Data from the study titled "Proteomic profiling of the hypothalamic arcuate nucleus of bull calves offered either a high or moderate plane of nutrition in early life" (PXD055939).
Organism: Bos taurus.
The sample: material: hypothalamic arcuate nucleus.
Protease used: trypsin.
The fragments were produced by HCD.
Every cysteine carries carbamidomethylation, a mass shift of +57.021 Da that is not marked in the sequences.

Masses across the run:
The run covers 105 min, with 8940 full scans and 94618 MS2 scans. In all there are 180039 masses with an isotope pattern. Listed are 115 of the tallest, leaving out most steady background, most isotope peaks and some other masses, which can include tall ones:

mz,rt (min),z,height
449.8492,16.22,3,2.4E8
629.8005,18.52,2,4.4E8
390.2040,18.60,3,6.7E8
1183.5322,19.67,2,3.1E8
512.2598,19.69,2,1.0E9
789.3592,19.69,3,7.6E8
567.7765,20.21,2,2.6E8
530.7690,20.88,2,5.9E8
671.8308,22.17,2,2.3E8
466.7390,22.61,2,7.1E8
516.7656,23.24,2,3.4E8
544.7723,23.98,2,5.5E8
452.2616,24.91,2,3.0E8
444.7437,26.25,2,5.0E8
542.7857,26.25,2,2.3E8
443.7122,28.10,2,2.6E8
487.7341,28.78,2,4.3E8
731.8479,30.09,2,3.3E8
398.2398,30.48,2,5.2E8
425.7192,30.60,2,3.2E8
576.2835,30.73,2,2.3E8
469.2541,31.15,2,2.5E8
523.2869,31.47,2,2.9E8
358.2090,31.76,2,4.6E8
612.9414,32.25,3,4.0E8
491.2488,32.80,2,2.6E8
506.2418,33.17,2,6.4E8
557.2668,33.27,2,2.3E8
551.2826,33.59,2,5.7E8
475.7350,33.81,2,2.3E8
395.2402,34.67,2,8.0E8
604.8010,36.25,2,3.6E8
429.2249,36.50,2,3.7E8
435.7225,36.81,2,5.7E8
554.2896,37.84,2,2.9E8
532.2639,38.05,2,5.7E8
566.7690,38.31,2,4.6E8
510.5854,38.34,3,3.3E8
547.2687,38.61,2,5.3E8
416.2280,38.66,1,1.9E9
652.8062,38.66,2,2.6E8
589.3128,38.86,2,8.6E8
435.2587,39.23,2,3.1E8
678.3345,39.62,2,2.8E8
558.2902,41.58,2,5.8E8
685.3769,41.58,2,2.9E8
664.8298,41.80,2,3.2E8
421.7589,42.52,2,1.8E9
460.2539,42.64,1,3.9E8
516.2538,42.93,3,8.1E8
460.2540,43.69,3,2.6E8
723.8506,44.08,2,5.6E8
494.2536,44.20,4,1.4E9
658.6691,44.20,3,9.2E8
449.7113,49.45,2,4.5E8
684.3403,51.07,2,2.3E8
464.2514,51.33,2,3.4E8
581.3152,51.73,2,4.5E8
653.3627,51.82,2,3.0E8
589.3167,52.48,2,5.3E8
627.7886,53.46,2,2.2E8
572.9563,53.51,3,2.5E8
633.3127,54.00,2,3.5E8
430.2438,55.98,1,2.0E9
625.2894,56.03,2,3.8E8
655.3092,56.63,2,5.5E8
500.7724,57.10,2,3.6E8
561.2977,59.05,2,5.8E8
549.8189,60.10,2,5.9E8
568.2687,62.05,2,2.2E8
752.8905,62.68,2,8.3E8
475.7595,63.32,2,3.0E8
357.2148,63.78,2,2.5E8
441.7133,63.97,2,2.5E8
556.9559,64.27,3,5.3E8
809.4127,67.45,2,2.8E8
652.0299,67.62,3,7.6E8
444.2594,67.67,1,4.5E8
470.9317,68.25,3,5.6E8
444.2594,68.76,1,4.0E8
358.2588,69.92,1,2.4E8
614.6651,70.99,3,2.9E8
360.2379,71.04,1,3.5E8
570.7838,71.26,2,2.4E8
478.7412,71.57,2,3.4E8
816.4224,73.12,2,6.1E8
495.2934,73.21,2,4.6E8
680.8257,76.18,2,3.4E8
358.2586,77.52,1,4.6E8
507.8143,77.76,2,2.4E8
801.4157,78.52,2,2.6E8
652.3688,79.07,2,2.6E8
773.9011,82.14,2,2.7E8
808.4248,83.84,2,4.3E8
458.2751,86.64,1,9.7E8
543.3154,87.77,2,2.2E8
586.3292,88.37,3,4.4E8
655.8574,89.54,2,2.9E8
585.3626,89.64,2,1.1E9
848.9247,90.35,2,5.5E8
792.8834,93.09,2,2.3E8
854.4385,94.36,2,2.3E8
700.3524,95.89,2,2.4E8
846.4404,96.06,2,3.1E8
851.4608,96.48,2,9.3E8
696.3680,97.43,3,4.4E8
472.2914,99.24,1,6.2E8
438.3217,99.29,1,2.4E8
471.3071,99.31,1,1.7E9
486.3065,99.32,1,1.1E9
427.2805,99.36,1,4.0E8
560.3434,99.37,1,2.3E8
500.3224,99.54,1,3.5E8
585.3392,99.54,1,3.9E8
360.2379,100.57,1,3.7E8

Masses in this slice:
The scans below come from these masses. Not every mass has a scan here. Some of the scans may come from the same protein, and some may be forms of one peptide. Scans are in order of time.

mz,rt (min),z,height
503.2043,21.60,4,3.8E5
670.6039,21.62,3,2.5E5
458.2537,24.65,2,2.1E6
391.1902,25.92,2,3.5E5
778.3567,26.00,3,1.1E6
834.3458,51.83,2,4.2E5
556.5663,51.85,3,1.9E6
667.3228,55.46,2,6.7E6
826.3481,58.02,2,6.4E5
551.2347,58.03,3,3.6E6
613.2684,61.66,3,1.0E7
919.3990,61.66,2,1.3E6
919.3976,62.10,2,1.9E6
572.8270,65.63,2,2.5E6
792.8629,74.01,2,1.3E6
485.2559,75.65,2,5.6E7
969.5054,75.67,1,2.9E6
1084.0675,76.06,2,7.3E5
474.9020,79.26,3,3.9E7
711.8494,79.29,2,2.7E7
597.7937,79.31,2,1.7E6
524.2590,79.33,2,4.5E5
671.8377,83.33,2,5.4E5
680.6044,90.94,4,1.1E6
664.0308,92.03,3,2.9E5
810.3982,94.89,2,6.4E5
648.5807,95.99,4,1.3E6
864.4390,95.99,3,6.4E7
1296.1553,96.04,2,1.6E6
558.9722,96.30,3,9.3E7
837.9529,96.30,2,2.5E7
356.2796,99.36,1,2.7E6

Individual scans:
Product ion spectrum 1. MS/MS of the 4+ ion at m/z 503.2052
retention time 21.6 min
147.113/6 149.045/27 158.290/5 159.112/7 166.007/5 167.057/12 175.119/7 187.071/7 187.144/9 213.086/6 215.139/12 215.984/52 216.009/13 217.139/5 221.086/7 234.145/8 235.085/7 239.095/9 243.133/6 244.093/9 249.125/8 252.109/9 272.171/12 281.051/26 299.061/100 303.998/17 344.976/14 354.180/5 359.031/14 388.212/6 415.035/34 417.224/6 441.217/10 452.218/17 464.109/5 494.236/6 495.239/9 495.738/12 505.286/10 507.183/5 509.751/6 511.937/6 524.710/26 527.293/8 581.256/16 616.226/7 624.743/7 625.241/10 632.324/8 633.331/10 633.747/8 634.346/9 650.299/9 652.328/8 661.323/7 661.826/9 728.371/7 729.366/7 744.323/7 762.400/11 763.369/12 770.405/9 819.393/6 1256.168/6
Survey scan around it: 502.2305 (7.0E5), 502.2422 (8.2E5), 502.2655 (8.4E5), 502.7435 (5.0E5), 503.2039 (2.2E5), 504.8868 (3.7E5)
Interpretation: NHGESSHSPDMSYEAM(ox)SK, probability 0.90
Source protein: sn-1-specific diacylglycerol lipase ABHD11 (ABHD11, Q3SZ73)
Marked peaks:
- y1, 147.11
- y2, 234.15
- b2-NH3, 235.09
- b2, 252.11
- y4, 452.22
- b10 2+, 524.71
- y5, 581.26
- b12-H2O 2+, 624.74
- b12-H2O 2+ M+1, 625.24
- b12 2+, 633.75
- y6, 744.32

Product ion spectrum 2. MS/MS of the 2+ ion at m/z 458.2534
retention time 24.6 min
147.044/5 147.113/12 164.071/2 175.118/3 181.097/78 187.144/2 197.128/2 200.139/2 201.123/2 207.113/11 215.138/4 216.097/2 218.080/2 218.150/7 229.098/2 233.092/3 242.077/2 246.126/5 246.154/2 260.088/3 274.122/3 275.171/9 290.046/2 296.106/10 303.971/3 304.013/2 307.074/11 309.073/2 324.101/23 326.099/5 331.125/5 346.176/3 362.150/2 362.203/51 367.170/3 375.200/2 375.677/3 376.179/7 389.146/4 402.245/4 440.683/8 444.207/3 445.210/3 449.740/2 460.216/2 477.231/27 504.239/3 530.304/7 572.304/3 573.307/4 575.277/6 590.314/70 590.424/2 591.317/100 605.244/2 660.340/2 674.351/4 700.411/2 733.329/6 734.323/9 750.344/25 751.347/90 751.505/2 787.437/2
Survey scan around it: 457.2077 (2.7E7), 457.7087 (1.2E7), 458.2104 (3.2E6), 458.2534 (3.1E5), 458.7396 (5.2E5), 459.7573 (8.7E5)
Interpretation: GASGIQGVAR, probability 0.90
Source protein: Calcyphosin (CAPS, Q0VCC0)
Marked peaks:
- y1, 175.12
- b3, 216.10
- y2, 246.15
- y4, 402.25
- parent-NH3 2+, 449.74
- y5, 530.30
- y7, 700.41
- y8, 787.44
Probably mixed in: YCLDSGAK, charge 2, m/z 457.21; its peaks: y1 147.11, y2 218.15, y3 275.17, b2 324.10, y4 362.20, y5 477.23, y6 590.31, y7 750.34

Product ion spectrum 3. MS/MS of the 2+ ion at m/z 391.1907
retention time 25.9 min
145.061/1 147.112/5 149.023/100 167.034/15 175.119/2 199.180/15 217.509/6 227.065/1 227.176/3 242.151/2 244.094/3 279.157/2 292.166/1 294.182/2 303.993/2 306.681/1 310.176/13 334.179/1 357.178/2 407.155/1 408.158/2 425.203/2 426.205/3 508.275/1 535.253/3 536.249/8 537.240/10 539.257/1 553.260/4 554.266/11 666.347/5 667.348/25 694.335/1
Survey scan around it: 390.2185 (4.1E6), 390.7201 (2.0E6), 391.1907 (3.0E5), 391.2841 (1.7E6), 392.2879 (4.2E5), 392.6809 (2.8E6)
Interpretation: SGEVDFK, probability 0.75; alternatively SGEVFDK, probability 0.15
Source protein: Phosphorylase b kinase regulatory subunit (PHKA1, A0AAA9TFX9), if the peptide is right
Marked peaks, taking the likeliest candidate:
- b2, 145.06
- y1, 147.11
- y2, 294.18
- y4, 508.28
- y6, 694.34

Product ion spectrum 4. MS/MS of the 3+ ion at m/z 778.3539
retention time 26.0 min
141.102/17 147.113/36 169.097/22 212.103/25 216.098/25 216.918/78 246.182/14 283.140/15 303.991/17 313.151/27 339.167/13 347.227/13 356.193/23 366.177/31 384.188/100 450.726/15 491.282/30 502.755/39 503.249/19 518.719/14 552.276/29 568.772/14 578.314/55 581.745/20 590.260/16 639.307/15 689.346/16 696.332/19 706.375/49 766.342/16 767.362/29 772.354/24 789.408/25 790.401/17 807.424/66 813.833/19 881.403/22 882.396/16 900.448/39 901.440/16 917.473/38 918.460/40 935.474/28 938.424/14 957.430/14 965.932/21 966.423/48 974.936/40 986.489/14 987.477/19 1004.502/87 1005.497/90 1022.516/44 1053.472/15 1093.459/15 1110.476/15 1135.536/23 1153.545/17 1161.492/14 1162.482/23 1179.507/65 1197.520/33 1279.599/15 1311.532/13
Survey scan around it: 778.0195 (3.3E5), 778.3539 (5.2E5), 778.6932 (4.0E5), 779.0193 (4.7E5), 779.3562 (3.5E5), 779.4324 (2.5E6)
Interpretation: no confident match

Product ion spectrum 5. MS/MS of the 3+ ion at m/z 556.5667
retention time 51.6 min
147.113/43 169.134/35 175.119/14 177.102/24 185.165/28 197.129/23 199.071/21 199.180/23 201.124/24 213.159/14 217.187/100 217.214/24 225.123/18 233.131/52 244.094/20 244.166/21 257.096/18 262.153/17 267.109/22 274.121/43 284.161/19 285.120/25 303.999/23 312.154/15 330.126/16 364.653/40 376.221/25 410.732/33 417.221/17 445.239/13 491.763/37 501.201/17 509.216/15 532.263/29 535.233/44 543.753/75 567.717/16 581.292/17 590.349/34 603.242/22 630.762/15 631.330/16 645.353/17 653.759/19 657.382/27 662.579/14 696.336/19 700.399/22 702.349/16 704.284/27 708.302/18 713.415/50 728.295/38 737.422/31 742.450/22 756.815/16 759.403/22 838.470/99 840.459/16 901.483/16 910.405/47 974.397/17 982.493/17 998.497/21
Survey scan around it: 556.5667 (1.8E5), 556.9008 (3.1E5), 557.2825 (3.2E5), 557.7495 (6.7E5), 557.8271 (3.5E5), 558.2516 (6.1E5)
Interpretation: M(ox)ITTACHEFFEHE, probability 0.90
Source protein: Protein S100-B (S100B, P02638)
Marked peaks:
- b2-CH4SO, 197.13
- a2, 233.13
- y2-H2O, 267.11
- y2, 285.12
- parent-CH4SO 3+, 535.23
- y8 2+, 567.72
- y9 2+, 603.24
- y10 2+, 653.76
- y11 2+, 704.28
- y5, 708.30
- y7, 974.40

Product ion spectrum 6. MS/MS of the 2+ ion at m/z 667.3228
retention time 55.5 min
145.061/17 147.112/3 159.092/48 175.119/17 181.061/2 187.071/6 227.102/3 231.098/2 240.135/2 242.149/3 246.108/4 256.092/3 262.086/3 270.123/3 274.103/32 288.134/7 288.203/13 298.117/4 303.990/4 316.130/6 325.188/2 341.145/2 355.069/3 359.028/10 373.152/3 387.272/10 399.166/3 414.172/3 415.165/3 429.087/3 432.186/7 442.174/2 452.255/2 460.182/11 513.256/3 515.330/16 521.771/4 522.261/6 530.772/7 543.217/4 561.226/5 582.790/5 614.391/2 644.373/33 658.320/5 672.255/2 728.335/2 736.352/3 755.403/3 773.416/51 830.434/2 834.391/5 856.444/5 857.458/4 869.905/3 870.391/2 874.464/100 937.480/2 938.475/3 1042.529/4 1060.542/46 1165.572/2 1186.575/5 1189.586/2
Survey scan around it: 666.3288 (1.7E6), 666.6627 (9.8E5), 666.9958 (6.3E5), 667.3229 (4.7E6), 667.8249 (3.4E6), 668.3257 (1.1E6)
Interpretation: SGEWTEEQVLR, probability 0.99
Source protein: Calcyphosin (CAPS, Q0VCC0)
Marked peaks:
- b2, 145.06
- imm W, 159.09
- y1, 175.12
- internal-GE, 187.07
- internal-TE, 231.10
- a3, 246.11
- b3-H2O, 256.09
- internal-WT-H2O, 270.12
- b3, 274.10
- internal-WT, 288.13
- y2, 288.20
- internal-EW-H2O, 298.12
- internal-EW, 316.13
- internal-GEW, 373.15
- y3, 387.27
- a4, 432.19
- b4-H2O, 442.17
- b4, 460.18
- y4, 515.33
- y8-H2O 2+, 521.77
- y8-NH3 2+, 522.26
- y8 2+, 530.77
- b5-H2O, 543.22
- b5, 561.23
- y5, 644.37
- parent-H2O 2+, 658.32
- y6-H2O, 755.40
- y6, 773.42
- y7, 874.46
- y8-H2O, 1042.53
- y8, 1060.54
- y9, 1189.59

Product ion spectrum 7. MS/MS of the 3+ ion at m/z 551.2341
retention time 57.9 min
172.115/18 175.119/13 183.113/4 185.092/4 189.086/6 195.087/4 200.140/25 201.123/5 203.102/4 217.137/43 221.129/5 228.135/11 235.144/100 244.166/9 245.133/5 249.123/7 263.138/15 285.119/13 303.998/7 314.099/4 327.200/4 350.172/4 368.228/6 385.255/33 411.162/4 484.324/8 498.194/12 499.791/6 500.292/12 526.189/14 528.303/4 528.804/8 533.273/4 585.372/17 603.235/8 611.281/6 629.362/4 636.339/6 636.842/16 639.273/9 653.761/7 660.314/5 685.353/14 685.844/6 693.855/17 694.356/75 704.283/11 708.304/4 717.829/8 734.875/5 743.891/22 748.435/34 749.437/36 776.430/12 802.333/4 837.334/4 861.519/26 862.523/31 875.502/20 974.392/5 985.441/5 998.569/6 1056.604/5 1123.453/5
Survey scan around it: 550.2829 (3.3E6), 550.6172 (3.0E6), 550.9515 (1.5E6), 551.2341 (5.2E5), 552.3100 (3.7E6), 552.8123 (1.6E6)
Compared with scan 5, the neutral mass is about 16.00 Da lighter. Recurring here: scan 5's y2, y5, y7, y9 2+, y10 2+ and y11 2+.
Interpretation: MITTACHEFFEHE, probability 0.90
Source protein: Protein S100-B (S100B, P02638)
Marked peaks:
- a2, 217.14
- b2, 245.13
- y2, 285.12
- y9 2+, 603.24
- y10 2+, 653.76
- y11 2+, 704.28
- y5, 708.30
- y6, 837.33
- y7, 974.39

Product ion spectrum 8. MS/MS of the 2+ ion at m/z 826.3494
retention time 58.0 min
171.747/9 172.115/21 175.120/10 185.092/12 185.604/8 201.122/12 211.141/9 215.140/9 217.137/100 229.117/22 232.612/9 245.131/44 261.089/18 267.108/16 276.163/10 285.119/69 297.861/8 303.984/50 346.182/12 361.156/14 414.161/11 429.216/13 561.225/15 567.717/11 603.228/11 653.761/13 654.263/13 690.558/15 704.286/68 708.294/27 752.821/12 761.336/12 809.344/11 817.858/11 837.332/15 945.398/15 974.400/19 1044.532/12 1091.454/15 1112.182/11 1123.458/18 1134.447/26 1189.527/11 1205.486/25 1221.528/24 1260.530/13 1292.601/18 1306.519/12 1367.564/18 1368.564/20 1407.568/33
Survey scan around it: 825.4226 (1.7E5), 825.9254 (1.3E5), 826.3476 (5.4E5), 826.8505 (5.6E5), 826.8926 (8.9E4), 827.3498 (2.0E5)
The same neutral mass as scan 7, in a different charge state and at about the same time. Shared peaks include that scan's b2, y2, y5, y6, y7, y9 2+, y10 2+ and y11 2+.
Interpretation: MITTACHEFFEHE, probability 0.99
Source protein: Protein S100-B (S100B, P02638)
Marked peaks:
- internal-IT, 215.14
- a2, 217.14
- b2, 245.13
- y2-H2O, 267.11
- y2, 285.12
- b3, 346.18
- y3, 414.16
- b4-H2O, 429.22
- y4, 561.23
- y8 2+, 567.72
- y9 2+, 603.23
- y10 2+, 653.76
- y10 2+ M+1, 654.26
- y11 2+, 704.29
- y5, 708.29
- b12 2+, 752.82
- y6, 837.33
- y7, 974.40
- b9, 1091.45
- y8, 1134.45
- y9, 1205.49
- y10, 1306.52
- b11, 1367.56
- b11 M+1, 1368.56
- y11, 1407.57

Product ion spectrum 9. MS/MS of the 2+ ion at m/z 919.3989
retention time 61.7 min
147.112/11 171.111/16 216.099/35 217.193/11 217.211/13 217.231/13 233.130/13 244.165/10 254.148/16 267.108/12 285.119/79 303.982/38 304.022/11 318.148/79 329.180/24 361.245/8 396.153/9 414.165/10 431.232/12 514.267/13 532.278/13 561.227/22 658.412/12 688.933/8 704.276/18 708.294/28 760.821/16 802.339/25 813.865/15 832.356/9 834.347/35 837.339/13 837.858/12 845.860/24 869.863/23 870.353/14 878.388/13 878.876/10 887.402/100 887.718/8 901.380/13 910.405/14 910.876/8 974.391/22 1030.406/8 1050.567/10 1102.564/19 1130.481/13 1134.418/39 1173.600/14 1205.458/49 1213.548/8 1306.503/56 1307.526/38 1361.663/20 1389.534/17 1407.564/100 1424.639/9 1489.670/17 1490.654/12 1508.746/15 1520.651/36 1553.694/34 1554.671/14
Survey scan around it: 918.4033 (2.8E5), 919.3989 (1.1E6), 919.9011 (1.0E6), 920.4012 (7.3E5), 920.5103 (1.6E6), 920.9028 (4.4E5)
Against scan 5, the neutral mass is about 170.10 Da heavier. The peaks in common include scan 5's y2, y5, y7 and y11 2+.
Interpretation: VAM(ox)ITTACHEFFEHE, probability 0.99
Source protein: Protein S100-B (S100B, P02638)
Marked peaks:
- b2, 171.11
- b3-CH4SO, 254.15
- y2-H2O, 267.11
- y2, 285.12
- b3, 318.15
- y3-H2O, 396.15
- y3, 414.17
- b4, 431.23
- b5-H2O, 514.27
- b5, 532.28
- y4, 561.23
- y11 2+, 704.28
- y5, 708.29
- y12 2+, 760.82
- y13-CH4SO 2+, 802.34
- y13 2+, 834.35
- y6, 837.34
- y14-CH4SO 2+, 837.86
- b14 2+, 845.86
- y14 2+, 869.86
- parent-CH4SO 2+, 887.40
- parent-H2O 2+, 910.41
- parent-NH3 2+, 910.88
- y7, 974.39
- b10, 1130.48
- y8, 1134.42
- y9, 1205.46
- y10, 1306.50
- y11-H2O, 1389.53
- y11, 1407.56
- b12, 1424.64
- b13-CH4SO, 1489.67
- y12, 1520.65
- b13, 1553.69

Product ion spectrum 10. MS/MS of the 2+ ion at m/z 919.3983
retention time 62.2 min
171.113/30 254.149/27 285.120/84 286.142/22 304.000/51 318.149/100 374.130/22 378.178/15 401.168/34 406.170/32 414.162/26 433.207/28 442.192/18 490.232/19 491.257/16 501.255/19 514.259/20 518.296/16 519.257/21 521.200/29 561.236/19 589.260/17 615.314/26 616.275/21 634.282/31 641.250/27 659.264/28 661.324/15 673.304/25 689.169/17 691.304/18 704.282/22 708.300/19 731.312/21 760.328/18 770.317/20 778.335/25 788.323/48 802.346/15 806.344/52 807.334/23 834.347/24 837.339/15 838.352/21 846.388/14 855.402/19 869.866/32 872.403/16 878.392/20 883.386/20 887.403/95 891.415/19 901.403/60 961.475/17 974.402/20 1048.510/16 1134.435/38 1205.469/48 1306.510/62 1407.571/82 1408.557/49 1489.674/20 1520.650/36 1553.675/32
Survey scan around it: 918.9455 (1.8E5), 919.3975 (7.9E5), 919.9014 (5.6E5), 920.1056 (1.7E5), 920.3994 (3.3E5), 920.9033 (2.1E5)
The same precursor as scan 9. Shared peaks include that scan's y8, y9, y10, y11, y11 2+, y12, y13 2+ and y14 2+.
Interpretation: VAM(ox)ITTACHEFFEHE, probability 0.99
Source protein: Protein S100-B (S100B, P02638)
Marked peaks:
- b2, 171.11
- b3-CH4SO, 254.15
- y2, 285.12
- b3, 318.15
- y3, 414.16
- y4, 561.24
- b6-H2O, 615.31
- y11 2+, 704.28
- y5, 708.30
- y13-CH4SO 2+, 802.35
- y13 2+, 834.35
- y6, 837.34
- b8-H2O, 846.39
- y14 2+, 869.87
- parent-CH4SO 2+, 887.40
- y7, 974.40
- y8, 1134.44
- y9, 1205.47
- y10, 1306.51
- y11, 1407.57
- b13-CH4SO, 1489.67
- y12, 1520.65
- b13, 1553.68

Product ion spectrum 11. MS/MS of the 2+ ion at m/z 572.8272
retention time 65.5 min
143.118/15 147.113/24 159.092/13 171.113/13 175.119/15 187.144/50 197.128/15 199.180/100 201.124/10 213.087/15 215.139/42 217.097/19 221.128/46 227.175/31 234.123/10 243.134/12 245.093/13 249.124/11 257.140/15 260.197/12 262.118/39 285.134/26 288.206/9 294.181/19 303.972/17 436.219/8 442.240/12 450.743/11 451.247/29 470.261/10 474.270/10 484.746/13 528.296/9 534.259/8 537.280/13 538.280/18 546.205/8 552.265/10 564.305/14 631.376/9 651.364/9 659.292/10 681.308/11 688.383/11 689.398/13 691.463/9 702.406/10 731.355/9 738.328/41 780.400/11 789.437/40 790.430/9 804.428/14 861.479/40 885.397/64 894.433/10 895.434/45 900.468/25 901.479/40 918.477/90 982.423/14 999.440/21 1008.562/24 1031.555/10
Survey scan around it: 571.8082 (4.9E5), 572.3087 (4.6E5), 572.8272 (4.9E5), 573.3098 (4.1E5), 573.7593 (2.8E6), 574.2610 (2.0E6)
Interpretation: LIESAEELIK, probability 0.99
Source protein: DnaJ homolog subfamily C member 3 (DNAJC3, Q27968)
Marked peaks:
- y1, 147.11
- a2, 199.18
- b2, 227.18
- y2, 260.20
- y8-H2O 2+, 450.74
- y5, 631.38
- y6, 702.41
- y7, 789.44
- y8-H2O, 900.47
- y8, 918.48
- y9, 1031.56
Probably mixed in: FNFGEEEFK, charge 2, m/z 573.76; its peaks: b2 262.12, y2 294.18, y4 552.27, y5 681.31, y6 738.33, y7 885.40, y8 999.44

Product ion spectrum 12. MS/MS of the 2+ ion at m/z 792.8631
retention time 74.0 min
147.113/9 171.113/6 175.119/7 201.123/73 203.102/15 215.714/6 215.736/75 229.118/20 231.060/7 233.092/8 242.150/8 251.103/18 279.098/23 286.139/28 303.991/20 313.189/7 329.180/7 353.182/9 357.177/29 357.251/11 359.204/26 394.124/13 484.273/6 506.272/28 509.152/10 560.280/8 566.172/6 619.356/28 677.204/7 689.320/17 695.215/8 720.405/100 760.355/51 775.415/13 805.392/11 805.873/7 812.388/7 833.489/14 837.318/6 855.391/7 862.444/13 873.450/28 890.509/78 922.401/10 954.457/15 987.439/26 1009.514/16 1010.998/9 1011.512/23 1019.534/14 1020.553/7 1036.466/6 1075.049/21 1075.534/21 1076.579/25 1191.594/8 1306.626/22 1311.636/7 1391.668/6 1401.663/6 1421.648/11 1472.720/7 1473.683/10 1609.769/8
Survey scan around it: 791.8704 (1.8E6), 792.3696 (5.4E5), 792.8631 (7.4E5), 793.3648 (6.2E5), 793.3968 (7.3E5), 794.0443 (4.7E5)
Interpretation: YDDDGEGITLFRPS, probability 0.99
Source protein: Protein disulfide-isomerase A3 (PDIA3, P38657)
Marked peaks:
- y2, 203.10
- a2, 251.10
- b2, 279.10
- internal-GEGI, 357.18
- y3, 359.20
- b3, 394.12
- y4, 506.27
- b4, 509.15
- b5, 566.17
- y5, 619.36
- b6-H2O, 677.20
- b6, 695.22
- y6, 720.41
- y7, 833.49
- y8, 890.51
- y10, 1076.58
- y11, 1191.59
- y12, 1306.63
- y13, 1421.65

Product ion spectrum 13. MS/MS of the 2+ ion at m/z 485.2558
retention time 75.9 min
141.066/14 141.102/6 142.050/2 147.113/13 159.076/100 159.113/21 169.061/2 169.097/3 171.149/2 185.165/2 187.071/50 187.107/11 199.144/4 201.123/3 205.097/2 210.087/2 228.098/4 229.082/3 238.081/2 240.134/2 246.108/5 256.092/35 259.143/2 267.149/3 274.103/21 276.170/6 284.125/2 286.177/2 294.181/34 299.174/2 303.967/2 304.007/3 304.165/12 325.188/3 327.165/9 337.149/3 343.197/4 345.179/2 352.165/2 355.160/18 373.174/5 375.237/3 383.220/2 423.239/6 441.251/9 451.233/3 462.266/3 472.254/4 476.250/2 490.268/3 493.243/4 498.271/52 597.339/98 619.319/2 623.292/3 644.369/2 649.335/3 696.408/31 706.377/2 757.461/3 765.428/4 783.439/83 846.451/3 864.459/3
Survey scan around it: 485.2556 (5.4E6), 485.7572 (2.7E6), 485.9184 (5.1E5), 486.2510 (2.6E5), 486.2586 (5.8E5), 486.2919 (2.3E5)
Interpretation: DASVVGFFK, probability 0.99
Source protein: Protein disulfide-isomerase A3 (PDIA3, P38657)
Marked peaks:
- y1, 147.11
- a2, 159.08
- internal-SV-CO, 159.11
- b2-H2O, 169.06
- internal-SV-H2O, 169.10
- internal-VV-CO, 171.15
- b2, 187.07
- internal-SV, 187.11
- internal-VV, 199.14
- internal-GF, 205.10
- a3, 246.11
- b3-H2O, 256.09
- b3, 274.10
- y2-H2O, 276.17
- internal-SVV, 286.18
- y2, 294.18
- y5 2+, 299.17
- internal-VGF, 304.17
- internal-SVVG, 343.20
- a4, 345.18
- internal-GFF, 352.17
- b4-H2O, 355.16
- b4, 373.17
- y7-H2O 2+, 383.22
- y3-H2O, 423.24
- y3, 441.25
- internal-VGFF, 451.23
- parent-H2O 2+, 476.25
- y4, 498.27
- y5, 597.34
- y6, 696.41
- y7-H2O, 765.43
- y7, 783.44

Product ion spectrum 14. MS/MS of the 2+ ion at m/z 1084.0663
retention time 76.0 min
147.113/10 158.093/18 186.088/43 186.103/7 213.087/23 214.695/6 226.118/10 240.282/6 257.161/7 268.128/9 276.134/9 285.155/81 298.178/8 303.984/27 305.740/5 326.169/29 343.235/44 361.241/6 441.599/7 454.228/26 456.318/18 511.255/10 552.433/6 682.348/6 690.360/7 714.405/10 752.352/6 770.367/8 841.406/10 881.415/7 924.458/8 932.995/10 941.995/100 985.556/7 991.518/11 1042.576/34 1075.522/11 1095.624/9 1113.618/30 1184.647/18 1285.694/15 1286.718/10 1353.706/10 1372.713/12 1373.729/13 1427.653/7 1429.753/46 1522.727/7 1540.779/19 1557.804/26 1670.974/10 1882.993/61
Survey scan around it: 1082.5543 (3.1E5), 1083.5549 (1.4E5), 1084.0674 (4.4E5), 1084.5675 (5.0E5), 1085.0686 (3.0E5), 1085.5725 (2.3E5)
Interpretation: NAVPDIQGSTAAGGTLEELPVK, probability 0.99
Source protein: cAMP-dependent protein kinase inhibitor beta (PKIB, A0A3Q1MZC8)
Marked peaks:
- y1, 147.11
- a2, 158.09
- b2, 186.09
- internal-PD, 213.09
- a3, 257.16
- b3-NH3, 268.13
- b3, 285.16
- internal-PDI, 326.17
- y3, 343.24
- internal-PDIQ, 454.23
- y4, 456.32
- internal-PDIQG, 511.26
- y6, 714.41
- y19-H2O 2+, 933.00
- y19 2+, 942.00
- y9, 985.56
- y20 2+, 991.52
- y10, 1042.58
- y11-H2O, 1095.62
- y11, 1113.62
- y12, 1184.65
- y13, 1285.69
- y14, 1372.71
- y15, 1429.75
- y16-NH3, 1540.78
- y16, 1557.80
- y19, 1882.99

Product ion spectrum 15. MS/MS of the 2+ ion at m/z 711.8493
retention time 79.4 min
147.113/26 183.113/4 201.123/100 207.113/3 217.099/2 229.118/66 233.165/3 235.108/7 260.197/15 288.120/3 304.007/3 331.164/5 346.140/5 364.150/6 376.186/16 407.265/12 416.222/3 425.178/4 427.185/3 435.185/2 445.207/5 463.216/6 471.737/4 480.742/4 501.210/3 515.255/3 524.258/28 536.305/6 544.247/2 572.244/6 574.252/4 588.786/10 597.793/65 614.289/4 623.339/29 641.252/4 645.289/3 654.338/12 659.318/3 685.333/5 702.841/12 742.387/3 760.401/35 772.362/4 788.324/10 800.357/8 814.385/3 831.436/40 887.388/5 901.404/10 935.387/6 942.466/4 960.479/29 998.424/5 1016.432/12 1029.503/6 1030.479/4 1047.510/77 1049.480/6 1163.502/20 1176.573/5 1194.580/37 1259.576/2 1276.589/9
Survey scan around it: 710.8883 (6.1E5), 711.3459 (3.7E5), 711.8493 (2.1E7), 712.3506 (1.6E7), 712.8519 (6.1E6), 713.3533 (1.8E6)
Interpretation: DLFSEAHSEFLK, probability 0.99
Source protein: Protein disulfide-isomerase A3 (PDIA3, P38657)
Marked peaks:
- y1, 147.11
- a2, 201.12
- internal-FS-CO, 207.11
- internal-FS-H2O, 217.10
- b2, 229.12
- internal-FS, 235.11
- y2, 260.20
- internal-SEA, 288.12
- internal-FSE-H2O, 346.14
- internal-FSE, 364.15
- b3, 376.19
- y3, 407.27
- y7 2+, 416.22
- internal-SEAH, 425.18
- internal-FSEA, 435.19
- b4-H2O, 445.21
- b4, 463.22
- y8-H2O 2+, 471.74
- y8 2+, 480.74
- internal-HSEF, 501.21
- y9-H2O 2+, 515.26
- y9 2+, 524.26
- y4, 536.31
- b5-H2O, 574.25
- y10-H2O 2+, 588.79
- y10 2+, 597.79
- y5, 623.34
- b6-H2O, 645.29
- y11 2+, 654.34
- parent-H2O 2+, 702.84
- y6-H2O, 742.39
- y6, 760.40
- a7, 772.36
- b7, 800.36
- y7, 831.44
- b8, 887.39
- y8-H2O, 942.47
- y8, 960.48
- b9-H2O, 998.42
- b9, 1016.43
- y9-H2O, 1029.50
- y9-NH3, 1030.48
- y9, 1047.51
- b10, 1163.50
- y10-H2O, 1176.57
- y10, 1194.58
- b11, 1276.59

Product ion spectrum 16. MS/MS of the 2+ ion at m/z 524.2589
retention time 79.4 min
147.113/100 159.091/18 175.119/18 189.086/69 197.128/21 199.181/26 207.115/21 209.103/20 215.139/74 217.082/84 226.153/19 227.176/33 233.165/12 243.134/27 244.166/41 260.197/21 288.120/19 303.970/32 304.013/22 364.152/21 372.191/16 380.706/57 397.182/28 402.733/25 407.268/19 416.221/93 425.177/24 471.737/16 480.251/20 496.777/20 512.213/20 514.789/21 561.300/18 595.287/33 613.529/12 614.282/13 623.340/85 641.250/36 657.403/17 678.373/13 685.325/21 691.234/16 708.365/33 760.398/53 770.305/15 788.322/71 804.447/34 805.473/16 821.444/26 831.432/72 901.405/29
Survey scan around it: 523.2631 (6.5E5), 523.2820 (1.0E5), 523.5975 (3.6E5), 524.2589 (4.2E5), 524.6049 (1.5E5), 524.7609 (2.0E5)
Compared with scan 15, the neutral mass is about 375.18 Da lighter. Shared peaks include scan 15's y1, y2, y3, y5, y6, y7 and y7 2+. Shifted by that mass: scan 15's b7 to 425.18 (b4 here), b8 to 512.21 (b5 here), b9 to 641.25 (b6 here), b10 to 788.32 (b7 here), b11 to 901.41 (b8 here).
Interpretation: SEAHSEFLK, probability 0.99
Source protein: Protein disulfide-isomerase A3 (PDIA3, P38657)
Marked peaks:
- y1, 147.11
- a2, 189.09
- internal-AH, 209.10
- b2, 217.08
- y2, 260.20
- b3, 288.12
- internal-SEF, 364.15
- y6-NH3 2+, 372.19
- y6 2+, 380.71
- a4, 397.18
- y3, 407.27
- y7 2+, 416.22
- b4, 425.18
- y8-H2O 2+, 471.74
- b5, 512.21
- y5, 623.34
- b6, 641.25
- y6, 760.40
- b7-H2O, 770.31
- b7, 788.32
- y7, 831.43
- b8, 901.41

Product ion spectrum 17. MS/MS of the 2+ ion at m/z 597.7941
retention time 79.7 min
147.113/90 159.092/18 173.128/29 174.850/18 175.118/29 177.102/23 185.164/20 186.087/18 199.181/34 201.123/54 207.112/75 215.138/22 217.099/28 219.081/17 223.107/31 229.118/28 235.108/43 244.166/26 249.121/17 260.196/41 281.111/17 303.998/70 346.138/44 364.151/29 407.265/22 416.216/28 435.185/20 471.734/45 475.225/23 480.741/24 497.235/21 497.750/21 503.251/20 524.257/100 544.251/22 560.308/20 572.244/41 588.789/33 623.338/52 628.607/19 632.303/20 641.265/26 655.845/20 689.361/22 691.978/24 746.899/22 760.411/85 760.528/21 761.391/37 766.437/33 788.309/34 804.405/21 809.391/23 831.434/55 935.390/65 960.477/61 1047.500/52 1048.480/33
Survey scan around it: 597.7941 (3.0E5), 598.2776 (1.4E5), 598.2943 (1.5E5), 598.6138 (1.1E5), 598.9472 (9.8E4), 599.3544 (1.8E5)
Against scan 16, this peptide measures about 147.07 Da heavier. The two peak together, so the shorter may have broken off the longer in the ion source. Shared peaks include that scan's y1, y2, y3, y5, y7 and y7 2+. Moved by the same mass: that scan's b2 to 364.15 (b3 here), b3 to 435.19 (b4 here), b4 to 572.24 (b5 here), b6 to 788.31 (b7 here), b7 to 935.39 (b8 here).
Interpretation: FSEAHSEFLK, probability 0.99
Source protein: Protein disulfide-isomerase A3 (PDIA3, P38657)
Marked peaks:
- y1, 147.11
- a2, 207.11
- b2-H2O, 217.10
- b2, 235.11
- y2, 260.20
- b3-H2O, 346.14
- b3, 364.15
- y3, 407.27
- y7 2+, 416.22
- b4, 435.19
- y8-H2O 2+, 471.73
- y8 2+, 480.74
- y9 2+, 524.26
- a5, 544.25
- b5, 572.24
- parent-H2O 2+, 588.79
- y5, 623.34
- b6-H2O, 641.27
- b7, 788.31
- y7, 831.43
- b8, 935.39
- y8, 960.48
- y9, 1047.50
- b9, 1048.48

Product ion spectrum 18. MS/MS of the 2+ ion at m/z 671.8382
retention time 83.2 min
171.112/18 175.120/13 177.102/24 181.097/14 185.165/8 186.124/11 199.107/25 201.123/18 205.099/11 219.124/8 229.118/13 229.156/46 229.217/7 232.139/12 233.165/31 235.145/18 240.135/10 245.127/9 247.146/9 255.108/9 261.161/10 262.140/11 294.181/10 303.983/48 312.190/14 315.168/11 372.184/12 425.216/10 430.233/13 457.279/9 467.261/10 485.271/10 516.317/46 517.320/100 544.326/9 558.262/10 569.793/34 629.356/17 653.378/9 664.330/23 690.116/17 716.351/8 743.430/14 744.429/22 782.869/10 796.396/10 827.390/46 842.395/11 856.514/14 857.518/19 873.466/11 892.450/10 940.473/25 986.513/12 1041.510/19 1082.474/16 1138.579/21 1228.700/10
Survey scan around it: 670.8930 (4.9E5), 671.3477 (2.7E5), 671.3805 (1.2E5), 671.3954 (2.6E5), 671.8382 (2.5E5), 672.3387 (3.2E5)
Interpretation: GFPTIYFSPAN(deam)K, probability 0.98
Source protein: Protein disulfide-isomerase A3 (PDIA3, P38657)
Marked peaks:
- a2, 177.10
- b2, 205.10
- y2, 262.14
- internal-PTI-H2O, 294.18
- internal-PTI, 312.19
- y3-H2O, 315.17
- y4, 430.23
- y10 2+, 569.79
- y6, 664.33
- y7, 827.39
- y8, 940.47
- y9, 1041.51
- y10, 1138.58

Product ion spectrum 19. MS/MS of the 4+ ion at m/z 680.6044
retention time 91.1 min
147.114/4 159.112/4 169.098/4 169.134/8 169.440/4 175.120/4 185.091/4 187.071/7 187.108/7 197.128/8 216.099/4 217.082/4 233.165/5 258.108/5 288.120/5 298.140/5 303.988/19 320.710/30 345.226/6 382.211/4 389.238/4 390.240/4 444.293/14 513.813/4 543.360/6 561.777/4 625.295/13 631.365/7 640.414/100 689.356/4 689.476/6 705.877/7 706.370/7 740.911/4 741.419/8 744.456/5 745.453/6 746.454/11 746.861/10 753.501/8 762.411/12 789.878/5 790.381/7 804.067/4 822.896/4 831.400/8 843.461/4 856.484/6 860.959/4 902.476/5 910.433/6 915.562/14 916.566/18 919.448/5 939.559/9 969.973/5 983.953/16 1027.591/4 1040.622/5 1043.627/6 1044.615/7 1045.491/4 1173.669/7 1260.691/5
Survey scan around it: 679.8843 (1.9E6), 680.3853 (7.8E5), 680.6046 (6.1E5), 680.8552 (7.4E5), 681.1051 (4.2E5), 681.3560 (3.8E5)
Interpretation: KTFSHELSDFGLESTTGEIPVVAVR, probability 0.99
Source protein: Protein disulfide-isomerase A3 (PDIA3, P38657)
Marked peaks:
- internal-PV-CO, 169.13
- y1, 175.12
- internal-GE, 187.07
- internal-PV, 197.13
- internal-ES, 217.08
- internal-TGE, 288.12
- y6 2+, 320.71
- y3, 345.23
- y4, 444.29
- y5, 543.36
- b11 2+, 625.30
- y6, 640.41
- y7, 753.50
- b14 2+, 789.88
- b14 2+ M+1, 790.38
- b15-H2O 2+, 831.40
- b17-H2O 2+, 910.43
- b17 2+, 919.45
- y9, 939.56
- b18 2+, 983.95
- y10, 1040.62
- b9, 1045.49

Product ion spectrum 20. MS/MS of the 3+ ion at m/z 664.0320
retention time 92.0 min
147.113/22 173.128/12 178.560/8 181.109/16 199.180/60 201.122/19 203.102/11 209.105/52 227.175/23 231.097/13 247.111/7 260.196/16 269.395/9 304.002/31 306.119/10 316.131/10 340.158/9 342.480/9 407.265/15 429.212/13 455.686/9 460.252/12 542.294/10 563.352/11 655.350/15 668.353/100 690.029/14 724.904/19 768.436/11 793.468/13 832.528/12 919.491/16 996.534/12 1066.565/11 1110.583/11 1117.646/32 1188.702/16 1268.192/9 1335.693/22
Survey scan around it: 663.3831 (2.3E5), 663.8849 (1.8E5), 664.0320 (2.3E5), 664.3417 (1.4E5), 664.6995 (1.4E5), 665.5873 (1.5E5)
Interpretation: LIEWLPQNDLLGHSNIK, probability 0.99
Source protein: 2-hydroxyacylsphingosine 1-beta-galactosyltransferase (UGT8, A4IFB0)
Marked peaks:
- y1, 147.11
- a2, 199.18
- b2, 227.18
- y2, 260.20
- internal-PQN, 340.16
- internal-IEW, 429.21
- b4, 542.29
- y6, 655.35
- y12 2+, 668.35
- y13 2+, 724.90
- y7, 768.44
- y9, 996.53
- y10, 1110.58
- y12, 1335.69
Probably mixed in: HADGIAVVGVFLK, charge 2, m/z 663.38; its peaks: b2 209.11, y3 407.27, y5 563.35, y8 832.53, b10 919.49, b11 1066.57, y12 1188.70

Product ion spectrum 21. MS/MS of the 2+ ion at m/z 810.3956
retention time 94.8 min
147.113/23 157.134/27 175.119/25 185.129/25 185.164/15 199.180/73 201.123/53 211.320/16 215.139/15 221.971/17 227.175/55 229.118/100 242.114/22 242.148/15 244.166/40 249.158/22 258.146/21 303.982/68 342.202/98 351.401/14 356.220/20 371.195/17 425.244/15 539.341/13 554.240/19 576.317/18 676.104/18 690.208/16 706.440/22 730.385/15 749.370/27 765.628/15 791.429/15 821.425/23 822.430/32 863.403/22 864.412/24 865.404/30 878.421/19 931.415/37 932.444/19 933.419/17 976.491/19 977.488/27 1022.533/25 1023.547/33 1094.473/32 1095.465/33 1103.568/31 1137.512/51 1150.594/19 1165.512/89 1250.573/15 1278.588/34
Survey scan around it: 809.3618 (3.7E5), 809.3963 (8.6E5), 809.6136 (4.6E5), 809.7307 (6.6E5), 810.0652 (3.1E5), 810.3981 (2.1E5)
Interpretation: DLLIAYYDVDYEK, probability 0.99
Source protein: Protein disulfide-isomerase A3 (PDIA3, P38657)
Marked peaks:
- y1, 147.11
- a2, 201.12
- b2, 229.12
- y2-H2O, 258.15
- b3, 342.20
- y4, 554.24
- y7, 931.42
- y8, 1094.47
- y9, 1165.51
- y10, 1278.59

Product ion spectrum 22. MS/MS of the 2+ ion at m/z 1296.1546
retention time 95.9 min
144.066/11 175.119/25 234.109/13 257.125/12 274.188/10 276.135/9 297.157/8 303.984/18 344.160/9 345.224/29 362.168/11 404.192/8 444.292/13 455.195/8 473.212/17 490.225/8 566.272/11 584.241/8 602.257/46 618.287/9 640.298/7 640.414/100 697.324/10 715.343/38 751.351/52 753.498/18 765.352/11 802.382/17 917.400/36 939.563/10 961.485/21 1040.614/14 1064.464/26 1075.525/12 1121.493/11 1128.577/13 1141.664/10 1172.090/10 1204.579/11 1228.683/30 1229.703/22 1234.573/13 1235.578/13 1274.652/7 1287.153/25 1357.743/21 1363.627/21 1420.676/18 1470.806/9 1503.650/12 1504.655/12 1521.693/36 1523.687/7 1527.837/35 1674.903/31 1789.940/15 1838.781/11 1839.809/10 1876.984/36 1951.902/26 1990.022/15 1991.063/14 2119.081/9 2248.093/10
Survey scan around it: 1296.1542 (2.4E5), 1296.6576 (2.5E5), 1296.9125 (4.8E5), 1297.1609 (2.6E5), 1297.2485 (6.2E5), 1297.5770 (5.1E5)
Against scan 19, the neutral mass is about 128.09 Da lighter. The peaks in common include scan 19's y1, y3, y4, y6, y7, y9 and y10. Shifted by that mass: scan 19's b9 to 917.40 (b8 here).
Interpretation: TFSHELSDFGLESTTGEIPVVAVR, probability 0.99
Source protein: Protein disulfide-isomerase A3 (PDIA3, P38657)
Marked peaks:
- y1, 175.12
- y2, 274.19
- y3, 345.22
- y4, 444.29
- b4, 473.21
- b5-H2O, 584.24
- b5, 602.26
- y6, 640.41
- b6-H2O, 697.32
- b6, 715.34
- y7, 753.50
- b7, 802.38
- b8, 917.40
- y9, 939.56
- y10, 1040.61
- b9, 1064.46
- b10, 1121.49
- y21 2+, 1128.58
- y11, 1141.66
- y22 2+, 1172.09
- y12, 1228.68
- b11, 1234.57
- b11 M+1, 1235.58
- parent-H2O 2+, 1287.15
- y13, 1357.74
- b12, 1363.63
- y14, 1470.81
- y15, 1527.84
- y16, 1674.90
- y17, 1789.94
- b17, 1838.78
- y18, 1876.98
- b18, 1951.90
- y19, 1990.02
- y20, 2119.08

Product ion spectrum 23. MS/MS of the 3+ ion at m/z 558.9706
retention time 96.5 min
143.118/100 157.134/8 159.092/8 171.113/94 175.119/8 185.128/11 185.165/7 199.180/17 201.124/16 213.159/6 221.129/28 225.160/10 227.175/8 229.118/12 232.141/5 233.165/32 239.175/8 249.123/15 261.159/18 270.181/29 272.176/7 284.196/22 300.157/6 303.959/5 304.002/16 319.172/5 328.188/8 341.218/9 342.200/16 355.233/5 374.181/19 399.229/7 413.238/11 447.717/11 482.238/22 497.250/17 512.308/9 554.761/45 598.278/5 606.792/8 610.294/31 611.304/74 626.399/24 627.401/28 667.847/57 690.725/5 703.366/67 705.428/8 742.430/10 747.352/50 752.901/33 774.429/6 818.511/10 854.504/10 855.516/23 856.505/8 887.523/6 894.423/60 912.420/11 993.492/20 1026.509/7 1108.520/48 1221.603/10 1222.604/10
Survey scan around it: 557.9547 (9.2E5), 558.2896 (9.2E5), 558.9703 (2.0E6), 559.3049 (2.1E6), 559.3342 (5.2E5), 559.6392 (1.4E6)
Interpretation: AVVALIDVFHQYSGR, probability 0.99
Source protein: Protein S100-B (S100B, P02638)
Marked peaks:
- a2, 143.12
- internal-AL-CO, 157.13
- b2, 171.11
- y1, 175.12
- internal-AL, 185.13
- internal-LI-CO, 199.18
- internal-ID-CO, 201.12
- internal-LI, 227.18
- internal-ID, 229.12
- y2, 232.14
- b3, 270.18
- internal-VAL, 284.20
- y3, 319.17
- internal-IDV, 328.19
- b4, 341.22
- internal-LID, 342.20
- y6 2+, 374.18
- internal-ALID, 413.24
- y7 2+, 447.72
- y4, 482.24
- y8 2+, 497.25
- y9 2+, 554.76
- y5, 610.29
- y10 2+, 611.30
- y11 2+, 667.85
- y12 2+, 703.37
- y6, 747.35
- y13 2+, 752.90
- y7, 894.42
- y8, 993.49
- y9, 1108.52
- y10, 1221.60
- y10 M+1, 1222.60

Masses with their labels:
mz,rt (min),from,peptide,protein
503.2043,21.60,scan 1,NHGESSHSPDMSYEAM(ox)SK,ABHD11
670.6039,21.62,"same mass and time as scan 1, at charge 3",NHGESSHSPDMSYEAM(ox)SK,ABHD11
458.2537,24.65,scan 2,GASGIQGVAR,CAPS
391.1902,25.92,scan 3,SGEVDFK (uncertain),"PHKA1, if the peptide is right"
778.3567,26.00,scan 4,unknown,-
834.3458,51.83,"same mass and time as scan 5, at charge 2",M(ox)ITTACHEFFEHE,S100B
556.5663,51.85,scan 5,M(ox)ITTACHEFFEHE,S100B
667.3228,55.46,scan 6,SGEWTEEQVLR,CAPS
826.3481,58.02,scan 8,MITTACHEFFEHE,S100B
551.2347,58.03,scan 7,MITTACHEFFEHE,S100B
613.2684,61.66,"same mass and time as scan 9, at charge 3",VAM(ox)ITTACHEFFEHE,S100B
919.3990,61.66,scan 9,VAM(ox)ITTACHEFFEHE,S100B
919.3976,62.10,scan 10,VAM(ox)ITTACHEFFEHE,S100B
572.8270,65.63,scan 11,LIESAEELIK,DNAJC3
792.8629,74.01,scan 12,YDDDGEGITLFRPS,PDIA3
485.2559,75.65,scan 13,DASVVGFFK,PDIA3
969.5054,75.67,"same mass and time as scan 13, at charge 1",DASVVGFFK,PDIA3
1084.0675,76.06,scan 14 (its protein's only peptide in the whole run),NAVPDIQGSTAAGGTLEELPVK,PKIB (rests on one peptide)
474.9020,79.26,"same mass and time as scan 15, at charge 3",DLFSEAHSEFLK,PDIA3
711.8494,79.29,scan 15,DLFSEAHSEFLK,PDIA3
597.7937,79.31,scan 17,FSEAHSEFLK,PDIA3
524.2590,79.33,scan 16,SEAHSEFLK,PDIA3
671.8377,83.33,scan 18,GFPTIYFSPAN(deam)K,PDIA3
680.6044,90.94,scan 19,KTFSHELSDFGLESTTGEIPVVAVR,PDIA3
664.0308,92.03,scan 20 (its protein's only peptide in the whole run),LIEWLPQNDLLGHSNIK,UGT8 (rests on one peptide)
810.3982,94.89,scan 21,DLLIAYYDVDYEK,PDIA3
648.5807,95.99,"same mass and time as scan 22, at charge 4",TFSHELSDFGLESTTGEIPVVAVR,PDIA3
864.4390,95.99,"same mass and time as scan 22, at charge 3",TFSHELSDFGLESTTGEIPVVAVR,PDIA3
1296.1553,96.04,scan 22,TFSHELSDFGLESTTGEIPVVAVR,PDIA3
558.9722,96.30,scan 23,AVVALIDVFHQYSGR,S100B
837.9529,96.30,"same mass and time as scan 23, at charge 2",AVVALIDVFHQYSGR,S100B
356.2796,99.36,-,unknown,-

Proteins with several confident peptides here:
- Scans 2 and 6: 2 peptides of Calcyphosin (CAPS, Q0VCC0). These scans cover residues 19-28 and 132-142 of its 189 residues.
- Scans 5, 7, 8, 9, 10 and 23: 3 peptides of Protein S100-B (S100B, P02638). These scans cover residues 7-21 and 78-92 of its 92 residues.
- Scans 12, 13, 15, 16, 17, 18, 19, 21 and 22: 9 peptides of Protein disulfide-isomerase A3 (PDIA3, P38657). These scans cover residues 153-173, 196-209, 259-271, 305-329 and 449-460 of its 505 residues.